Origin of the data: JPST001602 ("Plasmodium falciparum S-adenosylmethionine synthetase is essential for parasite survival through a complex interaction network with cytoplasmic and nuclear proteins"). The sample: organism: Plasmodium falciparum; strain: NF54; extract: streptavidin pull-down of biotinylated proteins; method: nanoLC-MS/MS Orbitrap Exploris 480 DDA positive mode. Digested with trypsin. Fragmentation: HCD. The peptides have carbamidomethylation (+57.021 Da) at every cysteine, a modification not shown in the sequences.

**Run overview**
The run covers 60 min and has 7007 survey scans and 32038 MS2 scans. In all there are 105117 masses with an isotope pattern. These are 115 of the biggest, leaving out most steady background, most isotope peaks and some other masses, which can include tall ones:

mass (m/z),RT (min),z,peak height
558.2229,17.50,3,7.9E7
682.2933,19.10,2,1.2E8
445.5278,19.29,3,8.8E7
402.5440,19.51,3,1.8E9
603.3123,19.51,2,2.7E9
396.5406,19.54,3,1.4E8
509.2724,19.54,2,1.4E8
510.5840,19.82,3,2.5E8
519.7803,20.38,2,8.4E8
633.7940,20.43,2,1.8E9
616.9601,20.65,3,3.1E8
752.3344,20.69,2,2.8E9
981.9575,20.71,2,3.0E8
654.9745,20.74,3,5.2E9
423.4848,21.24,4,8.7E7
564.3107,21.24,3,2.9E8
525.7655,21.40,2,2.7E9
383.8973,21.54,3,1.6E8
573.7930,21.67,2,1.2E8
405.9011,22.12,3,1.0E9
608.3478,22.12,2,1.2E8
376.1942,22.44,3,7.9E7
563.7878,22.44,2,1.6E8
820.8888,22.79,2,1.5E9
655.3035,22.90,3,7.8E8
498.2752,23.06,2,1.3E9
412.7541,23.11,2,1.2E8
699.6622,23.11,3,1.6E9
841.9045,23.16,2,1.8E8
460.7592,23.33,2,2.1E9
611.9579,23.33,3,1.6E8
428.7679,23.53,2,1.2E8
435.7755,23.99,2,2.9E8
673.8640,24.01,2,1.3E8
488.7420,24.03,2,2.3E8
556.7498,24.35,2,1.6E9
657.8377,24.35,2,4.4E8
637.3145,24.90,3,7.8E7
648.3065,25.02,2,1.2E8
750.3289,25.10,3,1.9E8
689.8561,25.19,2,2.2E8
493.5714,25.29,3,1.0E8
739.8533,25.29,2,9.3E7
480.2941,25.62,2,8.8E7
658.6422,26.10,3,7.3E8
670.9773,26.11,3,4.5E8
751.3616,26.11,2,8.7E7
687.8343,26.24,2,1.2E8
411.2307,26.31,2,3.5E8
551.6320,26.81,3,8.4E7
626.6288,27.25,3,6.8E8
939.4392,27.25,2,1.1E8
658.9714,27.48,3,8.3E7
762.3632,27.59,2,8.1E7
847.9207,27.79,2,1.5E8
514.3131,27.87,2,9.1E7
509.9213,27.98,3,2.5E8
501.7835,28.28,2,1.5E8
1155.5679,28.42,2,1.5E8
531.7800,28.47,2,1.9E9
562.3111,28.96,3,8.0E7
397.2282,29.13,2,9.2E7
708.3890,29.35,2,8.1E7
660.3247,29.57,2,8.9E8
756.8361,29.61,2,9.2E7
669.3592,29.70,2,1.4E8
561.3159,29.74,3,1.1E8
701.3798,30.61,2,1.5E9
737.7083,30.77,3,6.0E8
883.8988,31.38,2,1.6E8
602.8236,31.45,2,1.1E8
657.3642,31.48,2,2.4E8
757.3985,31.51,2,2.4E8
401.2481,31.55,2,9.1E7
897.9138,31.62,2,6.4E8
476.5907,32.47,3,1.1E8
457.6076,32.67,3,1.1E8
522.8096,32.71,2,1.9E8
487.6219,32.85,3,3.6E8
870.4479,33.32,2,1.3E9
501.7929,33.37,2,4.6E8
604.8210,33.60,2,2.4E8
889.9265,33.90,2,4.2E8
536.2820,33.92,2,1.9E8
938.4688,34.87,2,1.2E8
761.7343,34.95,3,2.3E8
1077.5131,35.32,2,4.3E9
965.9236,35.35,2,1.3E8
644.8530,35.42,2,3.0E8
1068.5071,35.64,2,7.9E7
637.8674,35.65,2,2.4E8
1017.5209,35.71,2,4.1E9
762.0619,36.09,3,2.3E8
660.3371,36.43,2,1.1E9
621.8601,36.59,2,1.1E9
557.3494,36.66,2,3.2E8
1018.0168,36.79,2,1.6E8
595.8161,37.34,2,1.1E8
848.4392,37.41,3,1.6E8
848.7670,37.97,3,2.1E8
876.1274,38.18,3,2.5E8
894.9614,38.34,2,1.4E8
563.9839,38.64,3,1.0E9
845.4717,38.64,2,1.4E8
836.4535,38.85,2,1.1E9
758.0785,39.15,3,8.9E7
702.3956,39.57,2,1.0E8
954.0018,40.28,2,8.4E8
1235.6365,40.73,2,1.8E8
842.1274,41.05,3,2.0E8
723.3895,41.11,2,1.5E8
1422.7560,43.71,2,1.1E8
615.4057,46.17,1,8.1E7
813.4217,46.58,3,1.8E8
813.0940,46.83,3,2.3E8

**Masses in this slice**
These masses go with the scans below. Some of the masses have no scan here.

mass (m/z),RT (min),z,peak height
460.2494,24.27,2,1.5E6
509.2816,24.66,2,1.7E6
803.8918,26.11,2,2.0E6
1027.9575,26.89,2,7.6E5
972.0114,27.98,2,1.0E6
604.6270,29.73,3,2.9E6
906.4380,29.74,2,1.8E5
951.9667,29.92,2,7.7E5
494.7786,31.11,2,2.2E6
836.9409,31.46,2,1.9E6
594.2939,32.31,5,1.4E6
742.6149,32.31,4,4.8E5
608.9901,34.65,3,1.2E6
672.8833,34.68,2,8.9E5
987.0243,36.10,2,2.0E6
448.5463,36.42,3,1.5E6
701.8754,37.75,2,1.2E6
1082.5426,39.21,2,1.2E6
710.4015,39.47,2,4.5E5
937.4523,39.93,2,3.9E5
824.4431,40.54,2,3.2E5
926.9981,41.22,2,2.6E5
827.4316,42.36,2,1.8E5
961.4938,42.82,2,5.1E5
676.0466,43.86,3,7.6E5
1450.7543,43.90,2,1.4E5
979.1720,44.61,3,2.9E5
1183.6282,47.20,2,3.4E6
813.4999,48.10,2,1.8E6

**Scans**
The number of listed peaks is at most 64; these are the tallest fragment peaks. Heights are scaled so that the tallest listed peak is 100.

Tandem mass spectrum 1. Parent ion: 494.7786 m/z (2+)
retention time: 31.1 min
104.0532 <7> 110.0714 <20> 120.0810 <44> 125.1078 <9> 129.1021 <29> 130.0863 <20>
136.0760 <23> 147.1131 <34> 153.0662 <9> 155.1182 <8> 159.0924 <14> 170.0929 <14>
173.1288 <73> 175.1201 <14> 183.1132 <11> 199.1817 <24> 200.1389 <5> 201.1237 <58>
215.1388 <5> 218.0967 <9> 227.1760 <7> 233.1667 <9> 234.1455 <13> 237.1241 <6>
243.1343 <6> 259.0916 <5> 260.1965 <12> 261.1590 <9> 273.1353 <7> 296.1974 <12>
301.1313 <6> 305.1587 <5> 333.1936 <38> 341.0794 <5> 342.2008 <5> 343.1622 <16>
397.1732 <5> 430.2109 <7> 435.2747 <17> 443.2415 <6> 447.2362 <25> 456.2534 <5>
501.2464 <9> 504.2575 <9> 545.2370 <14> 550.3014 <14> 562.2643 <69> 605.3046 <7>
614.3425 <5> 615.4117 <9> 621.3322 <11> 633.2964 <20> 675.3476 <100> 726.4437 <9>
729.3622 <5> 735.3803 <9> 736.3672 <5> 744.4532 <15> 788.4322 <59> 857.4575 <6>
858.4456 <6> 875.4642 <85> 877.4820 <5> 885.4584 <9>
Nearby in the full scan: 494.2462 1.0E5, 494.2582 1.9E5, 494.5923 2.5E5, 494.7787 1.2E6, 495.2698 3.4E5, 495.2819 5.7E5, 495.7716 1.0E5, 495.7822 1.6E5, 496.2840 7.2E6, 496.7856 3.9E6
Annotation: 129.1021 [y1-H2O] | 130.0863 [y1-NH3] | 147.1131 [y1] | 159.0924 [immonium W] | 173.1288 [a2] | 183.1132 [b2-H2O] | 199.1817 [int. II-CO] | 201.1237 [b2] | 227.1760 [int. II] | 273.1353 [int. NW-CO] | 296.1974 [b3-H2O] | 301.1313 [int. NW] | 333.1936 [y2] | 342.2008 [int. IID] | 343.1622 [int. IDN] | 430.2109 [y3-NH3] | 447.2362 [y3] | 545.2370 [y4-NH3] | 562.2643 [y4] | 675.3476 [y5] | 788.4322 [y6] | 857.4575 [y7-H2O] | 858.4456 [y7-NH3] | 875.4642 [y7]
Peptide call: LSIIDNWK
ID confidence: 0.99

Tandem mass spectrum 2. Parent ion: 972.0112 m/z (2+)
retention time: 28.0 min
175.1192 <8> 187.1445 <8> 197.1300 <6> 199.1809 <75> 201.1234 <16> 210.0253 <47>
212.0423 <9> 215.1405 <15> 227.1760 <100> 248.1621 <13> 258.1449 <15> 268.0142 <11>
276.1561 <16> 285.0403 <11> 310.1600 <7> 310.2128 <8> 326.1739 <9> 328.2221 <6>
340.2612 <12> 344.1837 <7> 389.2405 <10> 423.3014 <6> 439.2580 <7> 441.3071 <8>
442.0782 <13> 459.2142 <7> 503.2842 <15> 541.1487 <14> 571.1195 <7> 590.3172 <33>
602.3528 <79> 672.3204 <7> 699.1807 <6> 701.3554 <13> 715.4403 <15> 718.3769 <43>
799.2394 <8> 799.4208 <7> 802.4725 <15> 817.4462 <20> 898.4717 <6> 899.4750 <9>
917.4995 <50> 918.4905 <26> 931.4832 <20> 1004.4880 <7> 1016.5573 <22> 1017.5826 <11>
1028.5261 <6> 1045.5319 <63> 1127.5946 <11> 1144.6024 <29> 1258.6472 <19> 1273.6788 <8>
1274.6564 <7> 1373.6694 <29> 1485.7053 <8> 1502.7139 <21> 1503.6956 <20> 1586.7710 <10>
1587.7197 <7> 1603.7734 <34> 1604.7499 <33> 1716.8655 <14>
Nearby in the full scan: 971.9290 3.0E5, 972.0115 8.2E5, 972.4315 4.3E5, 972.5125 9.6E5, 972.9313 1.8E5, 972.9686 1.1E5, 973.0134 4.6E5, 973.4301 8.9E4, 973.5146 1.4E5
Annotation: 187.1445 [int. LT-CO] | 197.1300 [int. LT-H2O] | 199.1809 [a2] | 215.1405 [int. LT] | 227.1760 [b2] | 258.1449 [y2-H2O] | 276.1561 [y2] | 310.2128 [int. LLT-H2O] | 326.1739 [int. LTE-H2O] | 328.2221 [int. LLT] | 340.2612 [b3] | 344.1837 [int. LTE] | 389.2405 [y3] | 423.3014 [b4-H2O] | 441.3071 [b4] | 503.2842 [y4] | 590.3172 [y5] | 701.3554 [y6-NH3] | 718.3769 [y6] | 799.4208 [b7] | 817.4462 [y7] | 931.4832 [y8] | 1045.5319 [y9] | 1144.6024 [y10] | 1258.6472 [y11] | 1373.6694 [y12] | 1502.7139 [y13] | 1603.7734 [y14]
Peptide call: ILLTEDNVNNVQSNIEK
ID confidence: 0.99

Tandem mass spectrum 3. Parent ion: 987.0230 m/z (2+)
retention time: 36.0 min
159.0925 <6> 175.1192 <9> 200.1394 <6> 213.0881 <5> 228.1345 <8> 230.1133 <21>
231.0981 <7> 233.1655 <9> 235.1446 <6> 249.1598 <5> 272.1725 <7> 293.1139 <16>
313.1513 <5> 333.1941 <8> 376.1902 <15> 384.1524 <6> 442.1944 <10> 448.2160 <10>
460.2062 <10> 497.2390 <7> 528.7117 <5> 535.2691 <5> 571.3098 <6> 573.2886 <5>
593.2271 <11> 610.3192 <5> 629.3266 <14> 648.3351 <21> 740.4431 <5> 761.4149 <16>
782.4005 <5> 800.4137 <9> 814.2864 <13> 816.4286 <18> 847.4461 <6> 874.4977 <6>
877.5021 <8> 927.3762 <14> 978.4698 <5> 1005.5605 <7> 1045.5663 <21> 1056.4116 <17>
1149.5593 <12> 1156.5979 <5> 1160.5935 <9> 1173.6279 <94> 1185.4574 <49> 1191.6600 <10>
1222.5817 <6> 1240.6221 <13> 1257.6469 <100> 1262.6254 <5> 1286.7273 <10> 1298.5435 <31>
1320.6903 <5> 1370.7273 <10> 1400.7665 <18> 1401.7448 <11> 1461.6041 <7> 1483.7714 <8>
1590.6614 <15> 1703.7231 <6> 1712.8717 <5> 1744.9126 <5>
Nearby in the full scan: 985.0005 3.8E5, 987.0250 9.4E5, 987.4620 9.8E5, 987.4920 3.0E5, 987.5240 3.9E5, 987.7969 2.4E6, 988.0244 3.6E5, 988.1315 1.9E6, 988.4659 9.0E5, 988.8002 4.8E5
Annotation: 213.0881 [b2-NH3] | 230.1133 [b2] | 313.1513 [b3-H2O] | 442.1944 [b4-H2O] | 460.2062 [b4] | 573.2886 [b5] | 782.4005 [b7-H2O] | 800.4137 [b7] | 816.4286 [y8] | 1156.5979 [y11-NH3] | 1173.6279 [y11] | 1286.7273 [y12] | 1400.7665 [y13] | 1712.8717 [b16-NH3]
Peptide call: TQTEINLPFITANQTGPK
ID confidence: 0.90
Probably mixed in: SEEHSDEIEEIYELPDGNLITVGSER, 3+, precursor 987.46. Ions: 175.1192 [y1] | 448.2160 [y4] | 648.3351 [y6] | 761.4149 [y7] | 814.2864 [b7] | 874.4977 [y8] | 927.3762 [b8] | 1045.5663 [y10] | 1056.4116 [b9] | 1160.5935 [y11] | 1185.4574 [b10] | 1257.6469 [y12] | 1298.5435 [b11] | 1370.7273 [y13] | 1461.6041 [b12] | 1703.7231 [b14]

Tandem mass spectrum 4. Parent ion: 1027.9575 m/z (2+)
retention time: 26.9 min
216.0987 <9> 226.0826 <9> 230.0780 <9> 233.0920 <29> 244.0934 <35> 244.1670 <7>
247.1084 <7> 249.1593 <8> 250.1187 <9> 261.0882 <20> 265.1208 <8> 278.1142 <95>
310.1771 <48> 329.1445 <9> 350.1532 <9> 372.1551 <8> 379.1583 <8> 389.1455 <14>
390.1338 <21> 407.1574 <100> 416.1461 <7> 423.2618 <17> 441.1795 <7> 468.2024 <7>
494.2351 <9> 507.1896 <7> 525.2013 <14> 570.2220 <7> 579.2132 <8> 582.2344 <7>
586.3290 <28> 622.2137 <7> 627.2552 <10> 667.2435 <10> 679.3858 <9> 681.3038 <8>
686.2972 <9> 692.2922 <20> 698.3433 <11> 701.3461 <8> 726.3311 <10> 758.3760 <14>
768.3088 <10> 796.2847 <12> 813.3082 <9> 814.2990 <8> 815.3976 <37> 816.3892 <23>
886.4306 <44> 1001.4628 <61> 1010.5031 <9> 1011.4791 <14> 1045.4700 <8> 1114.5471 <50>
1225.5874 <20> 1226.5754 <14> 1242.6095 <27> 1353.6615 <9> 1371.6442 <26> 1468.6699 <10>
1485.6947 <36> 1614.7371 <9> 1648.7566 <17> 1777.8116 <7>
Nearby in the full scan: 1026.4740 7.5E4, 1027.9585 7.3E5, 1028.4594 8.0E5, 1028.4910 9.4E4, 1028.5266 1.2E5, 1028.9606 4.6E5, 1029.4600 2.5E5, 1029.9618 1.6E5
Annotation: 216.0987 [int. NE-CO] | 226.0826 [int. NE-H2O] | 230.0780 [int. GGD] | 244.0934 [int. NE] | 250.1187 [a2] | 261.0882 [b2-NH3] | 278.1142 [b2] | 310.1771 [y2] | 372.1551 [int. NEQ] | 379.1583 [a3] | 389.1455 [b3-H2O] | 390.1338 [b3-NH3] | 407.1574 [b3] | 423.2618 [y3] | 570.2220 [b4] | 586.3290 [y4] | 667.2435 [b5-NH3] | 701.3461 [y5] | 758.3760 [y6] | 796.2847 [b6-NH3] | 813.3082 [b6] | 815.3976 [y7] | 886.4306 [y8] | 1001.4628 [y9] | 1114.5471 [y10] | 1225.5874 [y11-NH3] | 1242.6095 [y11] | 1371.6442 [y12] | 1468.6699 [y13-NH3] | 1485.6947 [y13] | 1648.7566 [y14] | 1777.8116 [y15]
Peptide call: YNEYNEQLDAGGDYIYK
ID confidence: 0.99

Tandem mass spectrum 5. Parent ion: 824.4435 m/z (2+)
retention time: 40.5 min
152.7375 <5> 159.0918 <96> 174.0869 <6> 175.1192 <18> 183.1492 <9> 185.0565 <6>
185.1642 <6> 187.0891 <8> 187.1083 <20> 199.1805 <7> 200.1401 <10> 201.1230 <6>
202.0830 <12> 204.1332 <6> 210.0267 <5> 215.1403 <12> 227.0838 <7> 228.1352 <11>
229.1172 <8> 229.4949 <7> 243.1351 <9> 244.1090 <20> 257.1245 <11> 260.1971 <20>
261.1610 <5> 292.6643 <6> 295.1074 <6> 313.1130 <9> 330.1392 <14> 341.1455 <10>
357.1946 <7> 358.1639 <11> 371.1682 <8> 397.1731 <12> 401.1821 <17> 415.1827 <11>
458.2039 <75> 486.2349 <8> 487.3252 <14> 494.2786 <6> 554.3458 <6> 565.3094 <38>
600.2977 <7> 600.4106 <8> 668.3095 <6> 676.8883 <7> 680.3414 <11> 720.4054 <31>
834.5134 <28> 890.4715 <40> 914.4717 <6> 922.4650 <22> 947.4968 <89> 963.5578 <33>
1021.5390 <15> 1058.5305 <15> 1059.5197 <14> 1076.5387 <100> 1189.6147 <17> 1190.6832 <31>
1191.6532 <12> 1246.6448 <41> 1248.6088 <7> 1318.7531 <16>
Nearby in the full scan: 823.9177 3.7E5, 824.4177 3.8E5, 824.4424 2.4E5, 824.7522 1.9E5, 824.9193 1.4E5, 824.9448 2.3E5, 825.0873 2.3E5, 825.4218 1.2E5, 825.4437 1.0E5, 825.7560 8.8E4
Annotation: 174.0869 [a2] | 185.0565 [b2-NH3] | 202.0830 [b2] | 260.1971 [y2] | 313.1130 [b3-NH3] | 330.1392 [b3] | 371.1682 [int. NQQ] | 458.2039 [b4] | 487.3252 [y4] | 600.4106 [y5] | 668.3095 [b6-NH3] | 834.5134 [y7] | 963.5578 [y8] | 1190.6832 [y10] | 1318.7531 [y11]
Peptide call: SNQQNLESFLNIIK
ID confidence: 0.99
Probably mixed in: DVWGIEGPIDAAFTR, 2+, precursor 823.92. Ions: 175.1192 [y1] | 401.1821 [b3] | 565.3094 [y5] | 680.3414 [y6] | 890.4715 [y8] | 947.4968 [y9] | 1076.5387 [y10] | 1246.6448 [y12]

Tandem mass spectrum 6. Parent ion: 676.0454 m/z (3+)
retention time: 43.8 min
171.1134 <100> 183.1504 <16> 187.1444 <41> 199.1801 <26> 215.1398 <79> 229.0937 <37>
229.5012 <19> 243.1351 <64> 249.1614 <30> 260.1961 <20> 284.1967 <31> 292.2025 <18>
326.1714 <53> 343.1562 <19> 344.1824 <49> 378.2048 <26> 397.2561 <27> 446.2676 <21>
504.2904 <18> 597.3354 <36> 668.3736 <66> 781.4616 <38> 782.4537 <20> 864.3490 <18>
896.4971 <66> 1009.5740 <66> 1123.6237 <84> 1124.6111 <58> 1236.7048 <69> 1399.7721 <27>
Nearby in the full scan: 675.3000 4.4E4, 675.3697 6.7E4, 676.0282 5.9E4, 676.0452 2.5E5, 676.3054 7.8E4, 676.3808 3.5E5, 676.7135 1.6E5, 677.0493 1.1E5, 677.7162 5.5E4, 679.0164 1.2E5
Annotation: 171.1134 [b2] | 187.1444 [int. TL-CO] | 215.1398 [int. TL] | 243.1351 [int. LE] | 260.1961 [y2] | 284.1967 [b3] | 326.1714 [y6-NH3 2+] | 344.1824 [int. LET] | 378.2048 [int. TLY] | 397.2561 [y3] | 597.3354 [y5] | 668.3736 [y6] | 781.4616 [y7] | 896.4971 [y8] | 1009.5740 [y9] | 1123.6237 [y10] | 1236.7048 [y11] | 1399.7721 [y12]
Peptide call: AVLETLYINLDLAAEHLK
ID confidence: 0.99

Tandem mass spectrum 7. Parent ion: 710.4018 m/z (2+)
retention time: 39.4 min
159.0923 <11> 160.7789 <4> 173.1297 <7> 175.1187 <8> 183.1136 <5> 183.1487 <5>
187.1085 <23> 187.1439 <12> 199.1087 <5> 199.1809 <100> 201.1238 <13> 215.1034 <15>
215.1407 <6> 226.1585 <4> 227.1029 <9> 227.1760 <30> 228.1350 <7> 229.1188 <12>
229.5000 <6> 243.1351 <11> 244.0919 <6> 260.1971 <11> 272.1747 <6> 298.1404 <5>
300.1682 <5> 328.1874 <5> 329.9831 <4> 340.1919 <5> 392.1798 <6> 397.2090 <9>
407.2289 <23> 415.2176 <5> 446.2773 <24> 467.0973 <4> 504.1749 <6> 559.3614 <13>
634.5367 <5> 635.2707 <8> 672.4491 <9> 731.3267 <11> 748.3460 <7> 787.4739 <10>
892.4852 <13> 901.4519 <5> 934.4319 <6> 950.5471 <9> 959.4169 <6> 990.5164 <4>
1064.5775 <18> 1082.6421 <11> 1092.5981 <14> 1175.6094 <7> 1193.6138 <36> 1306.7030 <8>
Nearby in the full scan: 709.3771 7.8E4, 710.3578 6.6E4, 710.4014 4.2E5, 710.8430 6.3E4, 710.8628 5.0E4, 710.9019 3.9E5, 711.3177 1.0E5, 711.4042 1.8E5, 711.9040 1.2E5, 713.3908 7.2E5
Annotation: 159.0923 [immonium W] | 199.1809 [a2] | 201.1238 [int. DL-CO] | 215.1407 [int. IE-CO] | 227.1760 [b2] | 229.1188 [int. DL] | 243.1351 [int. IE] | 244.0919 [int. EN] | 260.1971 [y2] | 392.1798 [int. YDL] | 446.2773 [y3] | 559.3614 [y4] | 672.4491 [y5] | 731.3267 [b6-NH3] | 748.3460 [b6] | 787.4739 [y6] | 950.5471 [y7] | 1064.5775 [y8] | 1175.6094 [y9-H2O] | 1193.6138 [y9] | 1306.7030 [y10]
Peptide call: IIENYDLLWLK
ID confidence: 0.99
Probably mixed in: DVISLGDLSLPYK, 2+, precursor 710.39. Ions: 215.1034 [b2] | 328.1874 [b3] | 407.2289 [y3] | 415.2176 [b4] | 892.4852 [y8] | 1092.5981 [y10]

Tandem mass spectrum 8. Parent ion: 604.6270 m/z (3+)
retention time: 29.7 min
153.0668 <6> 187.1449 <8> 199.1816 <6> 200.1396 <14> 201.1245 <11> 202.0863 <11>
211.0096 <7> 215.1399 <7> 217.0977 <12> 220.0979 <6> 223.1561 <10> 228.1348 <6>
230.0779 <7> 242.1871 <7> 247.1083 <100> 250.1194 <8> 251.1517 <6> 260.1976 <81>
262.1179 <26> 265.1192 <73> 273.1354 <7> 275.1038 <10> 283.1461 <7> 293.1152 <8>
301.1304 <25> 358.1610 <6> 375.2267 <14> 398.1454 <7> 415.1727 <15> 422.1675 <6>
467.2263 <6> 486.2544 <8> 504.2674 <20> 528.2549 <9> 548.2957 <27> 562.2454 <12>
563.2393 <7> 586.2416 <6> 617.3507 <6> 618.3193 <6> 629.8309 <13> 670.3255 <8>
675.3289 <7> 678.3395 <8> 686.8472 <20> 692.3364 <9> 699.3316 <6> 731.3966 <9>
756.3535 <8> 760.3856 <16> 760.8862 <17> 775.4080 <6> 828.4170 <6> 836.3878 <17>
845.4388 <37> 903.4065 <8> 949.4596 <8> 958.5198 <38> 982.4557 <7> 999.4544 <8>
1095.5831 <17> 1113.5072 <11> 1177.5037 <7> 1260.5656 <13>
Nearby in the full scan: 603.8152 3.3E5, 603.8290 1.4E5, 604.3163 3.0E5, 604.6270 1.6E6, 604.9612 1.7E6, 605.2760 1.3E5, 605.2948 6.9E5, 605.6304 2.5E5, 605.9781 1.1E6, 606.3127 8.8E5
Annotation: 200.1396 [int. IN-CO] | 223.1561 [int. HI-CO] | 228.1348 [int. IN] | 242.1871 [y2-H2O] | 251.1517 [int. HI] | 260.1976 [y2] | 262.1179 [int. FN] | 265.1192 [a2] | 273.1354 [int. YH-CO] | 275.1038 [b2-H2O] | 293.1152 [b2] | 301.1304 [int. YH] | 358.1610 [int. IED] | 375.2267 [y3] | 415.1727 [int. NYH] | 422.1675 [b3-H2O] | 486.2544 [y4-H2O] | 504.2674 [y4] | 528.2549 [int. NYHI] | 548.2957 [y9 2+] | 562.2454 [int. FNYH] | 617.3507 [y5] | 629.8309 [y10 2+] | 678.3395 [y11-NH3 2+] | 686.8472 [y11 2+] | 731.3966 [y6] | 760.3856 [y12 2+] | 760.8862 [y12 2+ isotope] | 828.4170 [y7-NH3] | 845.4388 [y7] | 958.5198 [y8] | 1095.5831 [y9] | 1177.5037 [b9-H2O]
Peptide call: EYFNYHINNIEDIK
ID confidence: 0.99

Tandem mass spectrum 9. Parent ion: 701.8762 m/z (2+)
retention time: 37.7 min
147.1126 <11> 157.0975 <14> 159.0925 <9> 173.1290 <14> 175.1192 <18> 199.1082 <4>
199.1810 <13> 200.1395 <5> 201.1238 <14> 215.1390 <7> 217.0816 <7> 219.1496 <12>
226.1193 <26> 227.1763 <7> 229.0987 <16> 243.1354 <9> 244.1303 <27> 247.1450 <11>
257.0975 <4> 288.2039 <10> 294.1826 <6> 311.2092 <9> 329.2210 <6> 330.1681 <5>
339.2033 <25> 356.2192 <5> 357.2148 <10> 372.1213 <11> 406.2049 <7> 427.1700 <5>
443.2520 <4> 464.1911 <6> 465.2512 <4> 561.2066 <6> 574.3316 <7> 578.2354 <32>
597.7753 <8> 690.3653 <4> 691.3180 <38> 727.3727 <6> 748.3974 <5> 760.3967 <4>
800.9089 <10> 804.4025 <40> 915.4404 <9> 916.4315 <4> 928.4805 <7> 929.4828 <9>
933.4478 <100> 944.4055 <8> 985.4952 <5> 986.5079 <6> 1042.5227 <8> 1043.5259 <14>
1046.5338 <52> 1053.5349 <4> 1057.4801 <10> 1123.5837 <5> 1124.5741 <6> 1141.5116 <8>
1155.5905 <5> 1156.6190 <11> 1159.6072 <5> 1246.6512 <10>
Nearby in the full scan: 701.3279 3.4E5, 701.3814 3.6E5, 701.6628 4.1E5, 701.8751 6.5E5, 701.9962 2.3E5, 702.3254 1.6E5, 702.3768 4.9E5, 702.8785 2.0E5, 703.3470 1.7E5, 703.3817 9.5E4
Annotation: 157.0975 [b2] | 173.1290 [int. SL-CO] | 175.1192 [y1] | 199.1810 [int. LI-CO] | 201.1238 [int. SL] | 215.1390 [int. IE-CO] | 226.1193 [b3-H2O] | 227.1763 [int. LI] | 243.1354 [int. IE] | 244.1303 [b3] | 329.2210 [a4] | 339.2033 [b4-H2O] | 356.2192 [int. LIE] | 357.2148 [b4] | 443.2520 [int. SLIE] | 464.1911 [y3] | 561.2066 [y4-NH3] | 578.2354 [y4] | 691.3180 [y5] | 804.4025 [y6] | 915.4404 [y7-H2O] | 916.4315 [y7-NH3] | 933.4478 [y7] | 1046.5338 [y8] | 1159.6072 [y9] | 1246.6512 [y10]
Peptide call: GVSLIELINCER
ID confidence: 0.99
Probably mixed in: FVLGGPAADAGLTGR, 2+, precursor 701.38. Ions: 247.1450 [b2] | 574.3316 [y6] | 760.3967 [y8] | 928.4805 [y10] | 1042.5227 [y12]

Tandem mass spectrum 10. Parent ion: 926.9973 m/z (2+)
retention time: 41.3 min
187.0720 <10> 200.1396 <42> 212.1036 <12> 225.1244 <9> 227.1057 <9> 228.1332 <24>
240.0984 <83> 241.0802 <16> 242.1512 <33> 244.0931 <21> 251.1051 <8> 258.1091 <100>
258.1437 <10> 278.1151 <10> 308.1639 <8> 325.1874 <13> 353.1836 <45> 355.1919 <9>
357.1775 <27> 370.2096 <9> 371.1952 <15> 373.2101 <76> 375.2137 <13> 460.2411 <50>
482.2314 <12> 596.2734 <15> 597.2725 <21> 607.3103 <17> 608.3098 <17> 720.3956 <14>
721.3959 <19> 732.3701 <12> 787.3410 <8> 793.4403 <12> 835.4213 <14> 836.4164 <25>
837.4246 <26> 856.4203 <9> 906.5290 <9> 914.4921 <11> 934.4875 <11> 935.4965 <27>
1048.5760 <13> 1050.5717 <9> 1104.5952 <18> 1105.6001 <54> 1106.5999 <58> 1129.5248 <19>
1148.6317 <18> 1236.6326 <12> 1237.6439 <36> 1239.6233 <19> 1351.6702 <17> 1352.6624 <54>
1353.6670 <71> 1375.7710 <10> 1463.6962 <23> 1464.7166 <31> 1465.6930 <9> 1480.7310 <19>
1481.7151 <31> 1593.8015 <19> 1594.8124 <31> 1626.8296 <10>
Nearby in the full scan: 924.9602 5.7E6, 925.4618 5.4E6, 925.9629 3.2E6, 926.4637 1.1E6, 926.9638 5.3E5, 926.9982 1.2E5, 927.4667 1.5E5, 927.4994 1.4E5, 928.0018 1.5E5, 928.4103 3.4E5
Annotation: 200.1396 [a2] | 228.1332 [b2] | 793.4403 [y6] | 906.5290 [y7] | 1148.6317 [y9] | 1352.6624 [b11] | 1353.6670 [b11 isotope] | 1375.7710 [y11] | 1463.6962 [b12-NH3] | 1480.7310 [b12] | 1593.8015 [b13] | 1594.8124 [b13 isotope]
Peptide call: NISYNINQIYEQLIK
ID confidence: 0.99

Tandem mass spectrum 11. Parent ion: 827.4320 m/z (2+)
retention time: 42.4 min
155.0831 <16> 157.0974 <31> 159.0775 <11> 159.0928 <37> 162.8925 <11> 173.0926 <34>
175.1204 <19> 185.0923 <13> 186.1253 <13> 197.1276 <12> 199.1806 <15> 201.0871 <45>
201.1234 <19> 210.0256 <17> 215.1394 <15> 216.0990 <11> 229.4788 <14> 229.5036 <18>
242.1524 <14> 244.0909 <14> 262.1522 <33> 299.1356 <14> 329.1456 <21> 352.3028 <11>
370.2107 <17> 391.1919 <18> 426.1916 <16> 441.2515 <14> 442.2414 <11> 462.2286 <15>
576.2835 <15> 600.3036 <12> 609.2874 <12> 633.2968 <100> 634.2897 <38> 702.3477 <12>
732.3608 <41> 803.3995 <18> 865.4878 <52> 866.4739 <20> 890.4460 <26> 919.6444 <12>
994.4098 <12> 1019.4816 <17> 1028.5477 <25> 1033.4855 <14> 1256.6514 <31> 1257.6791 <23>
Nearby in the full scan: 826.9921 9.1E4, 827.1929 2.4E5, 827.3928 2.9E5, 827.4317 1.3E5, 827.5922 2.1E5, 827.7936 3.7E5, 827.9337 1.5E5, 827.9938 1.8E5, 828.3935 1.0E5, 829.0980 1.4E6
Annotation: 157.0974 [a2] | 185.0923 [b2] | 299.1356 [b3] | 441.2515 [y3] | 609.2874 [b6-NH3] | 865.4878 [y7] | 1028.5477 [y8] | 1256.6514 [y10]
Peptide call: SPNVDLYPDLVFFK
ID confidence: 0.90

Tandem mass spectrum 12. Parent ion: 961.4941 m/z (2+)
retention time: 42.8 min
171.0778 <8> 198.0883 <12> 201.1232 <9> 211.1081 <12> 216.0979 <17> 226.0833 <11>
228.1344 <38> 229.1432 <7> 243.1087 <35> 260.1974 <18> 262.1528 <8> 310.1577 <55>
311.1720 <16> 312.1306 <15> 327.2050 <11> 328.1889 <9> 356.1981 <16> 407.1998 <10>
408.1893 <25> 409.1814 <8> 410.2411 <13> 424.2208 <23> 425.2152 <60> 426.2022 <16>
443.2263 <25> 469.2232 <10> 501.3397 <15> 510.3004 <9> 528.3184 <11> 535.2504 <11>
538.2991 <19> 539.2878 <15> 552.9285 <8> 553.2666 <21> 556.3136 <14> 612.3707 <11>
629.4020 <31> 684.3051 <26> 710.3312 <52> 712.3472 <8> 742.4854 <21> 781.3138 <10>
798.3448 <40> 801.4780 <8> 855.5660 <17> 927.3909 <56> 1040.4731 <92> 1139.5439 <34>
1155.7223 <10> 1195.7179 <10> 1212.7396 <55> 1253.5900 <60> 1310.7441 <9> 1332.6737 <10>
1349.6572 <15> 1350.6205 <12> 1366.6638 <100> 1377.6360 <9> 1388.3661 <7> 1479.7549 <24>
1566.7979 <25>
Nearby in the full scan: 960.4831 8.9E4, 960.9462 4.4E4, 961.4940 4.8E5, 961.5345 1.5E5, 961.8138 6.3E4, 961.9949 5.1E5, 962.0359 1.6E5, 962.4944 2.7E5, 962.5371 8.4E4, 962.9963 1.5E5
Annotation: 198.0883 [int. QS-H2O] | 201.1232 [int. SI] | 211.1081 [b2-NH3] | 216.0979 [int. QS] | 228.1344 [b2] | 243.1087 [int. NQ] | 327.2050 [int. LNV] | 356.1981 [b3] | 407.1998 [y3-NH3] | 424.2208 [y3] | 425.2152 [b4-H2O] | 426.2022 [b4-NH3] | 443.2263 [b4] | 528.3184 [a5] | 535.2504 [y4-H2O] | 538.2991 [b5-H2O] | 539.2878 [b5-NH3] | 553.2666 [y4] | 556.3136 [b5] | 684.3051 [y5] | 781.3138 [y6-NH3] | 798.3448 [y6] | 927.3909 [y7] | 1040.4731 [y8] | 1139.5439 [y9] | 1253.5900 [y10] | 1349.6572 [y11-NH3] | 1366.6638 [y11] | 1479.7549 [y12] | 1566.7979 [y13]
Peptide call: INQSILNVIENMENYK
ID confidence: 0.99

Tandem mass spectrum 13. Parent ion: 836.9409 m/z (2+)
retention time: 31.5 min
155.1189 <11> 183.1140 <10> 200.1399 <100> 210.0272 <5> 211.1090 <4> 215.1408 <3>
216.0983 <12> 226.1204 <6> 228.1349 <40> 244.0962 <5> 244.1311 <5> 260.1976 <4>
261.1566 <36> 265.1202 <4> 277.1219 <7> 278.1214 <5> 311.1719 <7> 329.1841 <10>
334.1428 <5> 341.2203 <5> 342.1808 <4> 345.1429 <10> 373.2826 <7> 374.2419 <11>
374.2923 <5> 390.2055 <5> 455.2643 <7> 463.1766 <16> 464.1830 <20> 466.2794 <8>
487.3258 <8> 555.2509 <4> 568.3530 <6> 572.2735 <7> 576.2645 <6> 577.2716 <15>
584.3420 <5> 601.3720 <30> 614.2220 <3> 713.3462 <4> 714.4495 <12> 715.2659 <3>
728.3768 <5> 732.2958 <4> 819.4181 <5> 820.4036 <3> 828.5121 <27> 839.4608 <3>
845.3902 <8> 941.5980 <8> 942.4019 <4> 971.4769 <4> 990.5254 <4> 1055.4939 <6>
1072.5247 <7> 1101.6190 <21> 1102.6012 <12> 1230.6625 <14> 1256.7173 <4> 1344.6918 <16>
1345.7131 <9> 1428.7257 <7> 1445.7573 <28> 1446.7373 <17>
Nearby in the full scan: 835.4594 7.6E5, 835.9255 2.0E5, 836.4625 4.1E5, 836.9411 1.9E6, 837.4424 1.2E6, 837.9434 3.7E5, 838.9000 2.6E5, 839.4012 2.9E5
Annotation: 200.1399 [a2] | 211.1090 [b2-NH3] | 215.1408 [int. IT] | 216.0983 [int. TN] | 228.1349 [b2] | 244.0962 [int. NE] | 244.1311 [y2-NH3] | 261.1566 [y2] | 311.1719 [b3-H2O] | 329.1841 [b3] | 341.2203 [int. INI] | 342.1808 [int. NIN] | 345.1429 [int. TNE] | 374.2419 [y3] | 455.2643 [int. ININ] | 487.3258 [y4] | 555.2509 [b5-NH3] | 572.2735 [b5] | 584.3420 [y5-NH3] | 601.3720 [y5] | 714.4495 [y6] | 715.2659 [b6-NH3] | 732.2958 [b6] | 828.5121 [y7] | 845.3902 [b7] | 941.5980 [y8] | 942.4019 [b8-NH3] | 1055.4939 [b9-NH3] | 1072.5247 [b9] | 1101.6190 [y9] | 1230.6625 [y10] | 1344.6918 [y11] | 1428.7257 [y12-NH3] | 1445.7573 [y12]
Peptide call: NITNECININLINK
ID confidence: 0.99

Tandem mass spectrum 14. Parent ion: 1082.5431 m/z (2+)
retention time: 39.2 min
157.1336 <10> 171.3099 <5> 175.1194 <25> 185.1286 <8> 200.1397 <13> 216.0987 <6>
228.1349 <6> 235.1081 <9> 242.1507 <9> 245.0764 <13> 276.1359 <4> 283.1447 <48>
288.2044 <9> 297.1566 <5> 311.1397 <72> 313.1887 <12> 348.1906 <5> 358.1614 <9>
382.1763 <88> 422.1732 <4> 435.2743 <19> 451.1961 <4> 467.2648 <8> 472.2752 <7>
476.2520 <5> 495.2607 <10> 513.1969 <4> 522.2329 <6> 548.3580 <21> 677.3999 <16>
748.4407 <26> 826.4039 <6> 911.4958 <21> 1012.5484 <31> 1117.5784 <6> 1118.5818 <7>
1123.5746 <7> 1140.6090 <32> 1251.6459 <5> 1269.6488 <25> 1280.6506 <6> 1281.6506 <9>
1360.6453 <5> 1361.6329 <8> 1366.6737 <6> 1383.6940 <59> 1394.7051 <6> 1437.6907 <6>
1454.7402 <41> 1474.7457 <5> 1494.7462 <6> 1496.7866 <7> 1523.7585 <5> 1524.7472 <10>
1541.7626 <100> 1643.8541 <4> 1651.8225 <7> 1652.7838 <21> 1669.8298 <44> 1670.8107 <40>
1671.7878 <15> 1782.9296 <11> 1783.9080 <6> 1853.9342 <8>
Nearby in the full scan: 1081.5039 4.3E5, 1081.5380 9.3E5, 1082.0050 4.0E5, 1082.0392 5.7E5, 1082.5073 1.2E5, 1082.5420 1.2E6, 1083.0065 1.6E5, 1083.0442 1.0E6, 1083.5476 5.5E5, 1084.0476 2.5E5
Annotation: 157.1336 [int. AL-CO] | 175.1194 [y1] | 185.1286 [int. AL] | 216.0987 [int. QS] | 235.1081 [int. YA] | 242.1507 [int. LQ] | 283.1447 [a2] | 288.2044 [y2] | 311.1397 [b2] | 313.1887 [int. ALQ] | 348.1906 [int. YAL] | 382.1763 [b3] | 435.2743 [y3] | 467.2648 [a4] | 476.2520 [int. YALQ] | 495.2607 [b4] | 548.3580 [y4] | 677.3999 [y5] | 748.4407 [y6] | 826.4039 [y14-H2O 2+] | 911.4958 [y7] | 1012.5484 [y8] | 1123.5746 [y9-NH3] | 1140.6090 [y9] | 1251.6459 [y10-H2O] | 1269.6488 [y10] | 1366.6737 [y11-NH3] | 1383.6940 [y11] | 1437.6907 [y12-NH3] | 1454.7402 [y12] | 1523.7585 [y13-H2O] | 1524.7472 [y13-NH3] | 1541.7626 [y13] | 1651.8225 [y14-H2O] | 1652.7838 [y14-NH3] | 1669.8298 [y14] | 1853.9342 [y16]
Peptide call: FYALQSANEQTYAELFIR
ID confidence: 0.99

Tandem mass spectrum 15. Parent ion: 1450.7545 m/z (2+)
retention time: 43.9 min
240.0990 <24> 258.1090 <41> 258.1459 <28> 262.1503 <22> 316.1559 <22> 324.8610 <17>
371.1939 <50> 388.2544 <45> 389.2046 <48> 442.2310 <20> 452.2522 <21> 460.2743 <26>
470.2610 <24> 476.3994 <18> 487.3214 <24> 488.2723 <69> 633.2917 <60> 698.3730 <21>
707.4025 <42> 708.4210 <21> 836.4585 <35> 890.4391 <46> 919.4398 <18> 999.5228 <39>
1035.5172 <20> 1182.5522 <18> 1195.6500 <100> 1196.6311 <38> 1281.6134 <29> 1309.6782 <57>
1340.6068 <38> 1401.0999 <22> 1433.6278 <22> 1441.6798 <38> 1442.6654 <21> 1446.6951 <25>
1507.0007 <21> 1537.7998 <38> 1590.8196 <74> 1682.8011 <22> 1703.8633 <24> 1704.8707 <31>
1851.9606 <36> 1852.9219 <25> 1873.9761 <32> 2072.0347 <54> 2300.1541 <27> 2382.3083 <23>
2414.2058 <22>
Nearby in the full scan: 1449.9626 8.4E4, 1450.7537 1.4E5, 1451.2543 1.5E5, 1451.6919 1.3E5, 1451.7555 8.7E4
Annotation: 258.1090 [b3-H2O] | 258.1459 [y2-NH3] | 371.1939 [b4-H2O] | 388.2544 [y3] | 389.2046 [b4] | 470.2610 [b5-H2O] | 487.3214 [y4] | 488.2723 [b5] | 698.3730 [b7-H2O] | 707.4025 [y6] | 836.4585 [y7] | 999.5228 [y8] | 1195.6500 [y10] | 1309.6782 [y11] | 1537.7998 [y13] | 1851.9606 [y16] | 2072.0347 [y18] | 2300.1541 [y20] | 2414.2058 [b22]
Peptide call: STSLVIDIGYNSLDINPVYEGYVLQK
ID confidence: 0.99

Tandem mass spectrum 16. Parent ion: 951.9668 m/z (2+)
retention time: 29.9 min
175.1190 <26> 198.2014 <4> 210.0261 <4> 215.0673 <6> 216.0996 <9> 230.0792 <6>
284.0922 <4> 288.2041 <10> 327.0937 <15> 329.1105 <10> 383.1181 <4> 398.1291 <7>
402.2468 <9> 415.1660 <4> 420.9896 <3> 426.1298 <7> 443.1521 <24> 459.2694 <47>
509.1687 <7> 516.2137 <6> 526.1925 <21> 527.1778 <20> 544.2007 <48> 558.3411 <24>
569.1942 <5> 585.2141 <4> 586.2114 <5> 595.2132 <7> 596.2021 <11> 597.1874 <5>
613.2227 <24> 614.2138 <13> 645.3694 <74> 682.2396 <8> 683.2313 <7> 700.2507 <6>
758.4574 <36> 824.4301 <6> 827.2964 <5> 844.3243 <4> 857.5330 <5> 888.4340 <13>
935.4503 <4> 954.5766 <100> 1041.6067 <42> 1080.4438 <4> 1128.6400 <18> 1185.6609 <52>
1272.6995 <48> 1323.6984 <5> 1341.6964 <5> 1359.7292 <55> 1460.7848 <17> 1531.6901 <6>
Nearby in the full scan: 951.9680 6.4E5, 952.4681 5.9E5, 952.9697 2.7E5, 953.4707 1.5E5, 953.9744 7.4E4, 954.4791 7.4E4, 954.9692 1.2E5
Annotation: 175.1190 [y1] | 215.0673 [b2] | 216.0996 [int. NT] | 230.0792 [int. DN] | 288.2041 [y2] | 329.1105 [b3] | 402.2468 [y3] | 426.1298 [b4-NH3] | 443.1521 [b4] | 459.2694 [y4] | 526.1925 [b5-H2O] | 527.1778 [b5-NH3] | 544.2007 [b5] | 558.3411 [y5] | 613.2227 [b6-H2O] | 614.2138 [b6-NH3] | 645.3694 [y6] | 700.2507 [b7-H2O] | 758.4574 [y7] | 857.5330 [y8] | 954.5766 [y9] | 1041.6067 [y10] | 1128.6400 [y11] | 1185.6609 [y12] | 1272.6995 [y13] | 1359.7292 [y14] | 1460.7848 [y15]
Peptide call: [+42.0106]-GDNNTSSGSSPVLSVGNIR
ID confidence: 0.99

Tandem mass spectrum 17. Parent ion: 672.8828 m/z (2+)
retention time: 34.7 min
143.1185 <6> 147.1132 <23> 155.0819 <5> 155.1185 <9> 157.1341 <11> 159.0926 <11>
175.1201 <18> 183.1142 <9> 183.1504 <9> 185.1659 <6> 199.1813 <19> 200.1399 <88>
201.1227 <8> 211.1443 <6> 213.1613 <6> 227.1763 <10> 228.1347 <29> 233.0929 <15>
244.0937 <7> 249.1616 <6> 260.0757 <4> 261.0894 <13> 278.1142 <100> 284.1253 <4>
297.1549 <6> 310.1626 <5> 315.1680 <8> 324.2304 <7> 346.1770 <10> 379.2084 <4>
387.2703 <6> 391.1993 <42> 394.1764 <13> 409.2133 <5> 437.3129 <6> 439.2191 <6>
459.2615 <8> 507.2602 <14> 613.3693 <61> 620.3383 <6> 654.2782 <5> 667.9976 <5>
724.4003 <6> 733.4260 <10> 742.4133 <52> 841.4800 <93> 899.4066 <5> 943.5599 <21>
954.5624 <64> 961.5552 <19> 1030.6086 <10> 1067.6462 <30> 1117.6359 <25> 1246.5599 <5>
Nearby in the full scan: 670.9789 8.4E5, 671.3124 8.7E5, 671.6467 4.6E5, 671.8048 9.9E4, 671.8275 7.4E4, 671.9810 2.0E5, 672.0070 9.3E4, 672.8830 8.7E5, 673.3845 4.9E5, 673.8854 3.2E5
Annotation: 175.1201 [y1] | 185.1659 [int. LV-CO] | 199.1813 [int. LL-CO] | 200.1399 [int. NL-CO] | 213.1613 [int. LV] | 227.1763 [int. LL] | 228.1347 [int. NL] | 261.0894 [b2-NH3] | 278.1142 [b2] | 387.2703 [y3] | 391.1993 [b3] | 613.3693 [y5] | 724.4003 [y6-H2O] | 742.4133 [y6] | 841.4800 [y7] | 954.5624 [y8] | 1067.6462 [y9]
Peptide call: YNLLVEPEIVR
ID confidence: 0.99

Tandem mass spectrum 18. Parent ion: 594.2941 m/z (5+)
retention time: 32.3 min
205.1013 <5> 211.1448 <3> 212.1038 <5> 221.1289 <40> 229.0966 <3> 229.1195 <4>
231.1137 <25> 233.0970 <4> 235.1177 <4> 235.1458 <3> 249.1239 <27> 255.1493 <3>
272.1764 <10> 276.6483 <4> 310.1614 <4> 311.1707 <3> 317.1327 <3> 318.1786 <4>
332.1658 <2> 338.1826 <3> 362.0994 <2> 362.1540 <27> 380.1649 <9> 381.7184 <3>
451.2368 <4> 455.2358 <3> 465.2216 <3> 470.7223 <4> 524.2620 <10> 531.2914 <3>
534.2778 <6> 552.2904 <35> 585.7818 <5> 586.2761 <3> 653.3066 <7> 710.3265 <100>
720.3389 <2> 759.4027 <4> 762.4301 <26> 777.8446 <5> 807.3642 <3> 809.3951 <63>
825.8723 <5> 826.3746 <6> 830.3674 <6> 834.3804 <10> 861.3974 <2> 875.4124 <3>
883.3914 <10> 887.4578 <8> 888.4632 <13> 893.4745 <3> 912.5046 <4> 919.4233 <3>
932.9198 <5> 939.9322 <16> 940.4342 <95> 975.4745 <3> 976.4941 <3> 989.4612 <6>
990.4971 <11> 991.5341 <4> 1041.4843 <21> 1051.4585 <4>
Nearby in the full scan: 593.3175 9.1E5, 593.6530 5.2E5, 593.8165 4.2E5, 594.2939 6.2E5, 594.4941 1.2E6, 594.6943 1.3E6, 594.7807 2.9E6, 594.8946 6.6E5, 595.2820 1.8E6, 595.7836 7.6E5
Annotation: 229.1195 [b2] | 276.6483 [y5 2+] | 318.1786 [y3] | 381.7184 [y7 2+] | 455.2358 [y4] | 552.2904 [y5] | 762.4301 [y7] | 830.3674 [b7] | 834.3804 [b14 2+] | 893.4745 [y8] | 939.9322 [b16 2+] | 989.4612 [b17 2+]
Peptide call: IDVSHYDIESLEHEPNVPMPIPHGNK
ID confidence: 0.90
Probably mixed in: FTMVGEWYR, 2+, precursor 594.78. Ions: 249.1239 [b2] | 338.1826 [y2] | 380.1649 [b3] | 524.2620 [y3] | 653.3066 [y4] | 710.3265 [y5] | 809.3951 [y6] | 940.4342 [y7] | 1041.4843 [y8]

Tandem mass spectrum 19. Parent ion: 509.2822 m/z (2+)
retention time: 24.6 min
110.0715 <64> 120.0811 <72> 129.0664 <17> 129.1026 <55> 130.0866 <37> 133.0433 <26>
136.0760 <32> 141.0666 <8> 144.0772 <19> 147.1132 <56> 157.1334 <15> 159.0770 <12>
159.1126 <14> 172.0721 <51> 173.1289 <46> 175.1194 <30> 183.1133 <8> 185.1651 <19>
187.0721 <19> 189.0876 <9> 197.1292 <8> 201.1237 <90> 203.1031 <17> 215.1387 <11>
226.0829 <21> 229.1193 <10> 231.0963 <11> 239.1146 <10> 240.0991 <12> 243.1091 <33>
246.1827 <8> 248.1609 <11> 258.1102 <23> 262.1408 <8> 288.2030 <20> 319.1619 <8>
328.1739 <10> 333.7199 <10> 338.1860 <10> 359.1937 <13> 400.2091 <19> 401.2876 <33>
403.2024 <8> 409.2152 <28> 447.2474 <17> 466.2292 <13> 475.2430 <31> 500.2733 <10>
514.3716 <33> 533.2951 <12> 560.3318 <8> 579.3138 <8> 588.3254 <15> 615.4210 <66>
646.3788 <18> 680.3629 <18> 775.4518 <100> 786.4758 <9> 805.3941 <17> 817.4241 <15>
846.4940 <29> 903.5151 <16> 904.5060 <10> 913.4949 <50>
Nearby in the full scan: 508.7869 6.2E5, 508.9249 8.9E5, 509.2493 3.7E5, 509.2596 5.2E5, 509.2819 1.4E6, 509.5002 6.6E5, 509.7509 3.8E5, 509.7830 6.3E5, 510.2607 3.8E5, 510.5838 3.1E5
Annotation: 133.0433 [immonium C(cam)] | 144.0772 [a2] | 172.0721 [b2] | 175.1194 [y1] | 226.0829 [b3-NH3] | 243.1091 [b3] | 288.2030 [y2] | 401.2876 [y3] | 500.2733 [precursor-H2O 2+] | 514.3716 [y4] | 615.4210 [y5] | 775.4518 [y6] | 846.4940 [y7] | 903.5151 [y8]
Peptide call: NGACTIILR
ID confidence: 0.99
Probably mixed in: RGNFLFTSESVNEGHPDK, 4+, precursor 509.25. Ions: 147.1132 [y1] | 262.1408 [y2] | 328.1739 [b3] | 359.1937 [y3] | 475.2430 [b4] | 588.3254 [b5]

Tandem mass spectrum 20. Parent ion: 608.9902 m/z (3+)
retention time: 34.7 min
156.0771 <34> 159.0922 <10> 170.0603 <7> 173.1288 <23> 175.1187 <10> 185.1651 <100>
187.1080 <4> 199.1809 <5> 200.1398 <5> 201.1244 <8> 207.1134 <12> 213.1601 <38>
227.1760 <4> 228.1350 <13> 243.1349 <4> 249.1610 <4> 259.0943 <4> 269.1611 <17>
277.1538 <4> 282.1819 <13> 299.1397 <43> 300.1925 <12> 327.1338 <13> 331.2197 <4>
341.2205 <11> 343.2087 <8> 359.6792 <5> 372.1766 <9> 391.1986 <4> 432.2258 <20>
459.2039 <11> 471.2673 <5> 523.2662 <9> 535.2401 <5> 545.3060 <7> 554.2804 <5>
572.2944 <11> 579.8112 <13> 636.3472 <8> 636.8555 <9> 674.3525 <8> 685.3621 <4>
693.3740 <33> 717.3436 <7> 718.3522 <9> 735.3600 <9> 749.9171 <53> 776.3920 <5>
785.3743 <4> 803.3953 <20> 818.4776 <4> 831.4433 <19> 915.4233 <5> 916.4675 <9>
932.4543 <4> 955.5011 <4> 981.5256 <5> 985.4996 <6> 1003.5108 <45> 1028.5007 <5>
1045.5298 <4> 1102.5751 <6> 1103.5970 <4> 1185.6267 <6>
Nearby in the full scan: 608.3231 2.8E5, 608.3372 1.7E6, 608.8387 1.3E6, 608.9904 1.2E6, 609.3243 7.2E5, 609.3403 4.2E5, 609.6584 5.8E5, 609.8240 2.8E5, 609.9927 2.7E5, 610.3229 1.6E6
Annotation: 175.1187 [y1] | 299.1397 [a2] | 327.1338 [b2] | 331.2197 [y2] | 341.2205 [int. INL] | 359.6792 [y5 2+] | 391.1986 [int. YIN] | 523.2662 [y8 2+] | 579.8112 [y9 2+] | 636.3472 [y10 2+] | 693.3740 [y11 2+] | 718.3522 [y5] | 749.9171 [y12 2+] | 831.4433 [y13 2+] | 915.4233 [y7-NH3] | 932.4543 [y7] | 1028.5007 [y8-NH3] | 1045.5298 [y8]
Peptide call: YYINLIIVDEEERR
ID confidence: 0.99

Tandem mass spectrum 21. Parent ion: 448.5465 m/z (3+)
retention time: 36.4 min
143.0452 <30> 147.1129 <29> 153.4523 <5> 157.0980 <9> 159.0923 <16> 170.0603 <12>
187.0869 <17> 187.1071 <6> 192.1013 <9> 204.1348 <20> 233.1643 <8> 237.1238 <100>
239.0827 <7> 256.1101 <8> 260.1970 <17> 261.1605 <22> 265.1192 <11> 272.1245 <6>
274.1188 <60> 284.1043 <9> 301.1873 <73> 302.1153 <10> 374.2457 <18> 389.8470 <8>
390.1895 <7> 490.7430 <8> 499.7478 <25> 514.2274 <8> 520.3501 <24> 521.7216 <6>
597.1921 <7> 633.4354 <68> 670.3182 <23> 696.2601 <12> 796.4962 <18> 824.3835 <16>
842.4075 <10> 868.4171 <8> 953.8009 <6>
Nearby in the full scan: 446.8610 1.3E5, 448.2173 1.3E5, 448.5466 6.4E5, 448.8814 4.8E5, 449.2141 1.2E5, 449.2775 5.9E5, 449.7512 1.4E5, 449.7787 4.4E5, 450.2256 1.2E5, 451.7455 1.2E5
Annotation: -
Peptide call: unassigned

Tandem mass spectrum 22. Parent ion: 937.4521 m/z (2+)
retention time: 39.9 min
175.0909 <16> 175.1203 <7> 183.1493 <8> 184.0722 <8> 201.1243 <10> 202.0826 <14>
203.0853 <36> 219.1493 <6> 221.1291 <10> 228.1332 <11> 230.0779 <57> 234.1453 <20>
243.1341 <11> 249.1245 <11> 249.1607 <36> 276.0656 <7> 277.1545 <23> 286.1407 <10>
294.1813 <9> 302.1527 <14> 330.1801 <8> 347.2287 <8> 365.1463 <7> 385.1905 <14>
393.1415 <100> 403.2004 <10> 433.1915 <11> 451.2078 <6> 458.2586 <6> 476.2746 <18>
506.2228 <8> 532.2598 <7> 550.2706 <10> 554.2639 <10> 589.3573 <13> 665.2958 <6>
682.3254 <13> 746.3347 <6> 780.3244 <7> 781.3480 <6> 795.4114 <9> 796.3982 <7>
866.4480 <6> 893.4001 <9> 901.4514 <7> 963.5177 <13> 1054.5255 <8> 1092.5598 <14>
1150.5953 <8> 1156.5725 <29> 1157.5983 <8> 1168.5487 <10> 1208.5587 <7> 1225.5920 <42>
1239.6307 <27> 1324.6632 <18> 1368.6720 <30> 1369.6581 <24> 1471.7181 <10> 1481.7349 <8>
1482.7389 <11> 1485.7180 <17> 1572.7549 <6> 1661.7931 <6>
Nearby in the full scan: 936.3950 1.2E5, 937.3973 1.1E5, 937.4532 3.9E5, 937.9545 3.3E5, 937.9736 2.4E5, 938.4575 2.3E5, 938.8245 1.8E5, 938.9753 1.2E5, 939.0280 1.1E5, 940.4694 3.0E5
Annotation: 202.0826 [a2] | 230.0779 [b2] | 234.1453 [y2] | 347.2287 [y3] | 365.1463 [a3] | 393.1415 [b3] | 458.2586 [y4-H2O] | 476.2746 [y4] | 506.2228 [b4] | 589.3573 [y5] | 963.5177 [y8] | 1092.5598 [y9] | 1239.6307 [y10] | 1368.6720 [y11]
Peptide call: NDYIEFECTLIEISK
ID confidence: 0.99

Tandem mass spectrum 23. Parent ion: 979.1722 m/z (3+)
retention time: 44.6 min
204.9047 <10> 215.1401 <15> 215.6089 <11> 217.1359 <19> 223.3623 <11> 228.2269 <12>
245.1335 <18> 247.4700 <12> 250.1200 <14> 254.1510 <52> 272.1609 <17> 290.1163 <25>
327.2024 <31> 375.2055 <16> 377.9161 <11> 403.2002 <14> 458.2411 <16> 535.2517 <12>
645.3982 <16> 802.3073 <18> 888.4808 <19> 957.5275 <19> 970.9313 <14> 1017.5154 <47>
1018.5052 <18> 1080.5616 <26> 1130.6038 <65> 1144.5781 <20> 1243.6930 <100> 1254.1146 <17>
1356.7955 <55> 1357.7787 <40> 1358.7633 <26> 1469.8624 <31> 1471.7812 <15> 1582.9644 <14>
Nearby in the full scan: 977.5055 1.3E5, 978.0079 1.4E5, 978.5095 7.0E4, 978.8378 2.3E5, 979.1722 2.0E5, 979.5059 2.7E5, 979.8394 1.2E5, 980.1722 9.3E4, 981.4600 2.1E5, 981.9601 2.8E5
Annotation: 215.1401 [b2] | 217.1359 [int. ML-CO] | 245.1335 [int. ML] | 254.1510 [b3-H2O] | 272.1609 [b3] | 290.1163 [int. TGM] | 375.2055 [a4] | 403.2002 [b4] | 645.3982 [y5] | 888.4808 [y7] | 1017.5154 [y8] | 1130.6038 [y9] | 1144.5781 [y19 2+] | 1243.6930 [y10] | 1356.7955 [y11] | 1469.8624 [y12] | 1582.9644 [y13]
Peptide call: ITGMMLEMDNSELLILLENEEQLKK picked at isotope +1
ID confidence: 0.80
Not ruled out: ITGMMLEMDN[+0.9840]SELLILLENEEQLKK, probability 0.20

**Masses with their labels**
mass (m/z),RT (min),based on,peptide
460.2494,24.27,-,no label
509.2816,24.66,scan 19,NGACTIILR
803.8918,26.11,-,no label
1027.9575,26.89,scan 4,YNEYNEQLDAGGDYIYK
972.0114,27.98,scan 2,ILLTEDNVNNVQSNIEK
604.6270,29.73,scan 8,EYFNYHINNIEDIK
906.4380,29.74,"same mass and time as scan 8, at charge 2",EYFNYHINNIEDIK
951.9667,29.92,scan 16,[+42.0106]-GDNNTSSGSSPVLSVGNIR
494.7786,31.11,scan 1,LSIIDNWK
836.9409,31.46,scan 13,NITNECININLINK
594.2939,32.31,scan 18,IDVSHYDIESLEHEPNVPMPIPHGNK
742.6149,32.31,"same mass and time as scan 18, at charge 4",IDVSHYDIESLEHEPNVPMPIPHGNK
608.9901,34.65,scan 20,YYINLIIVDEEERR
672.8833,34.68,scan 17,YNLLVEPEIVR
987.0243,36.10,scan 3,TQTEINLPFITANQTGPK
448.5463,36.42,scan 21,no label
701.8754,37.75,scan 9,GVSLIELINCER
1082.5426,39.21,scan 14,FYALQSANEQTYAELFIR
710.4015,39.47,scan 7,IIENYDLLWLK
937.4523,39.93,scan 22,NDYIEFECTLIEISK
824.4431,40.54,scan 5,SNQQNLESFLNIIK
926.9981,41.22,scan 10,NISYNINQIYEQLIK
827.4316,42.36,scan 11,SPNVDLYPDLVFFK
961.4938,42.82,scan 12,INQSILNVIENMENYK
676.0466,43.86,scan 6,AVLETLYINLDLAAEHLK
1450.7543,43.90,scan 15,STSLVIDIGYNSLDINPVYEGYVLQK
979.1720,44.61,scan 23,ITGMMLEMDNSELLILLENEEQLKK picked at isotope +1 (uncertain)
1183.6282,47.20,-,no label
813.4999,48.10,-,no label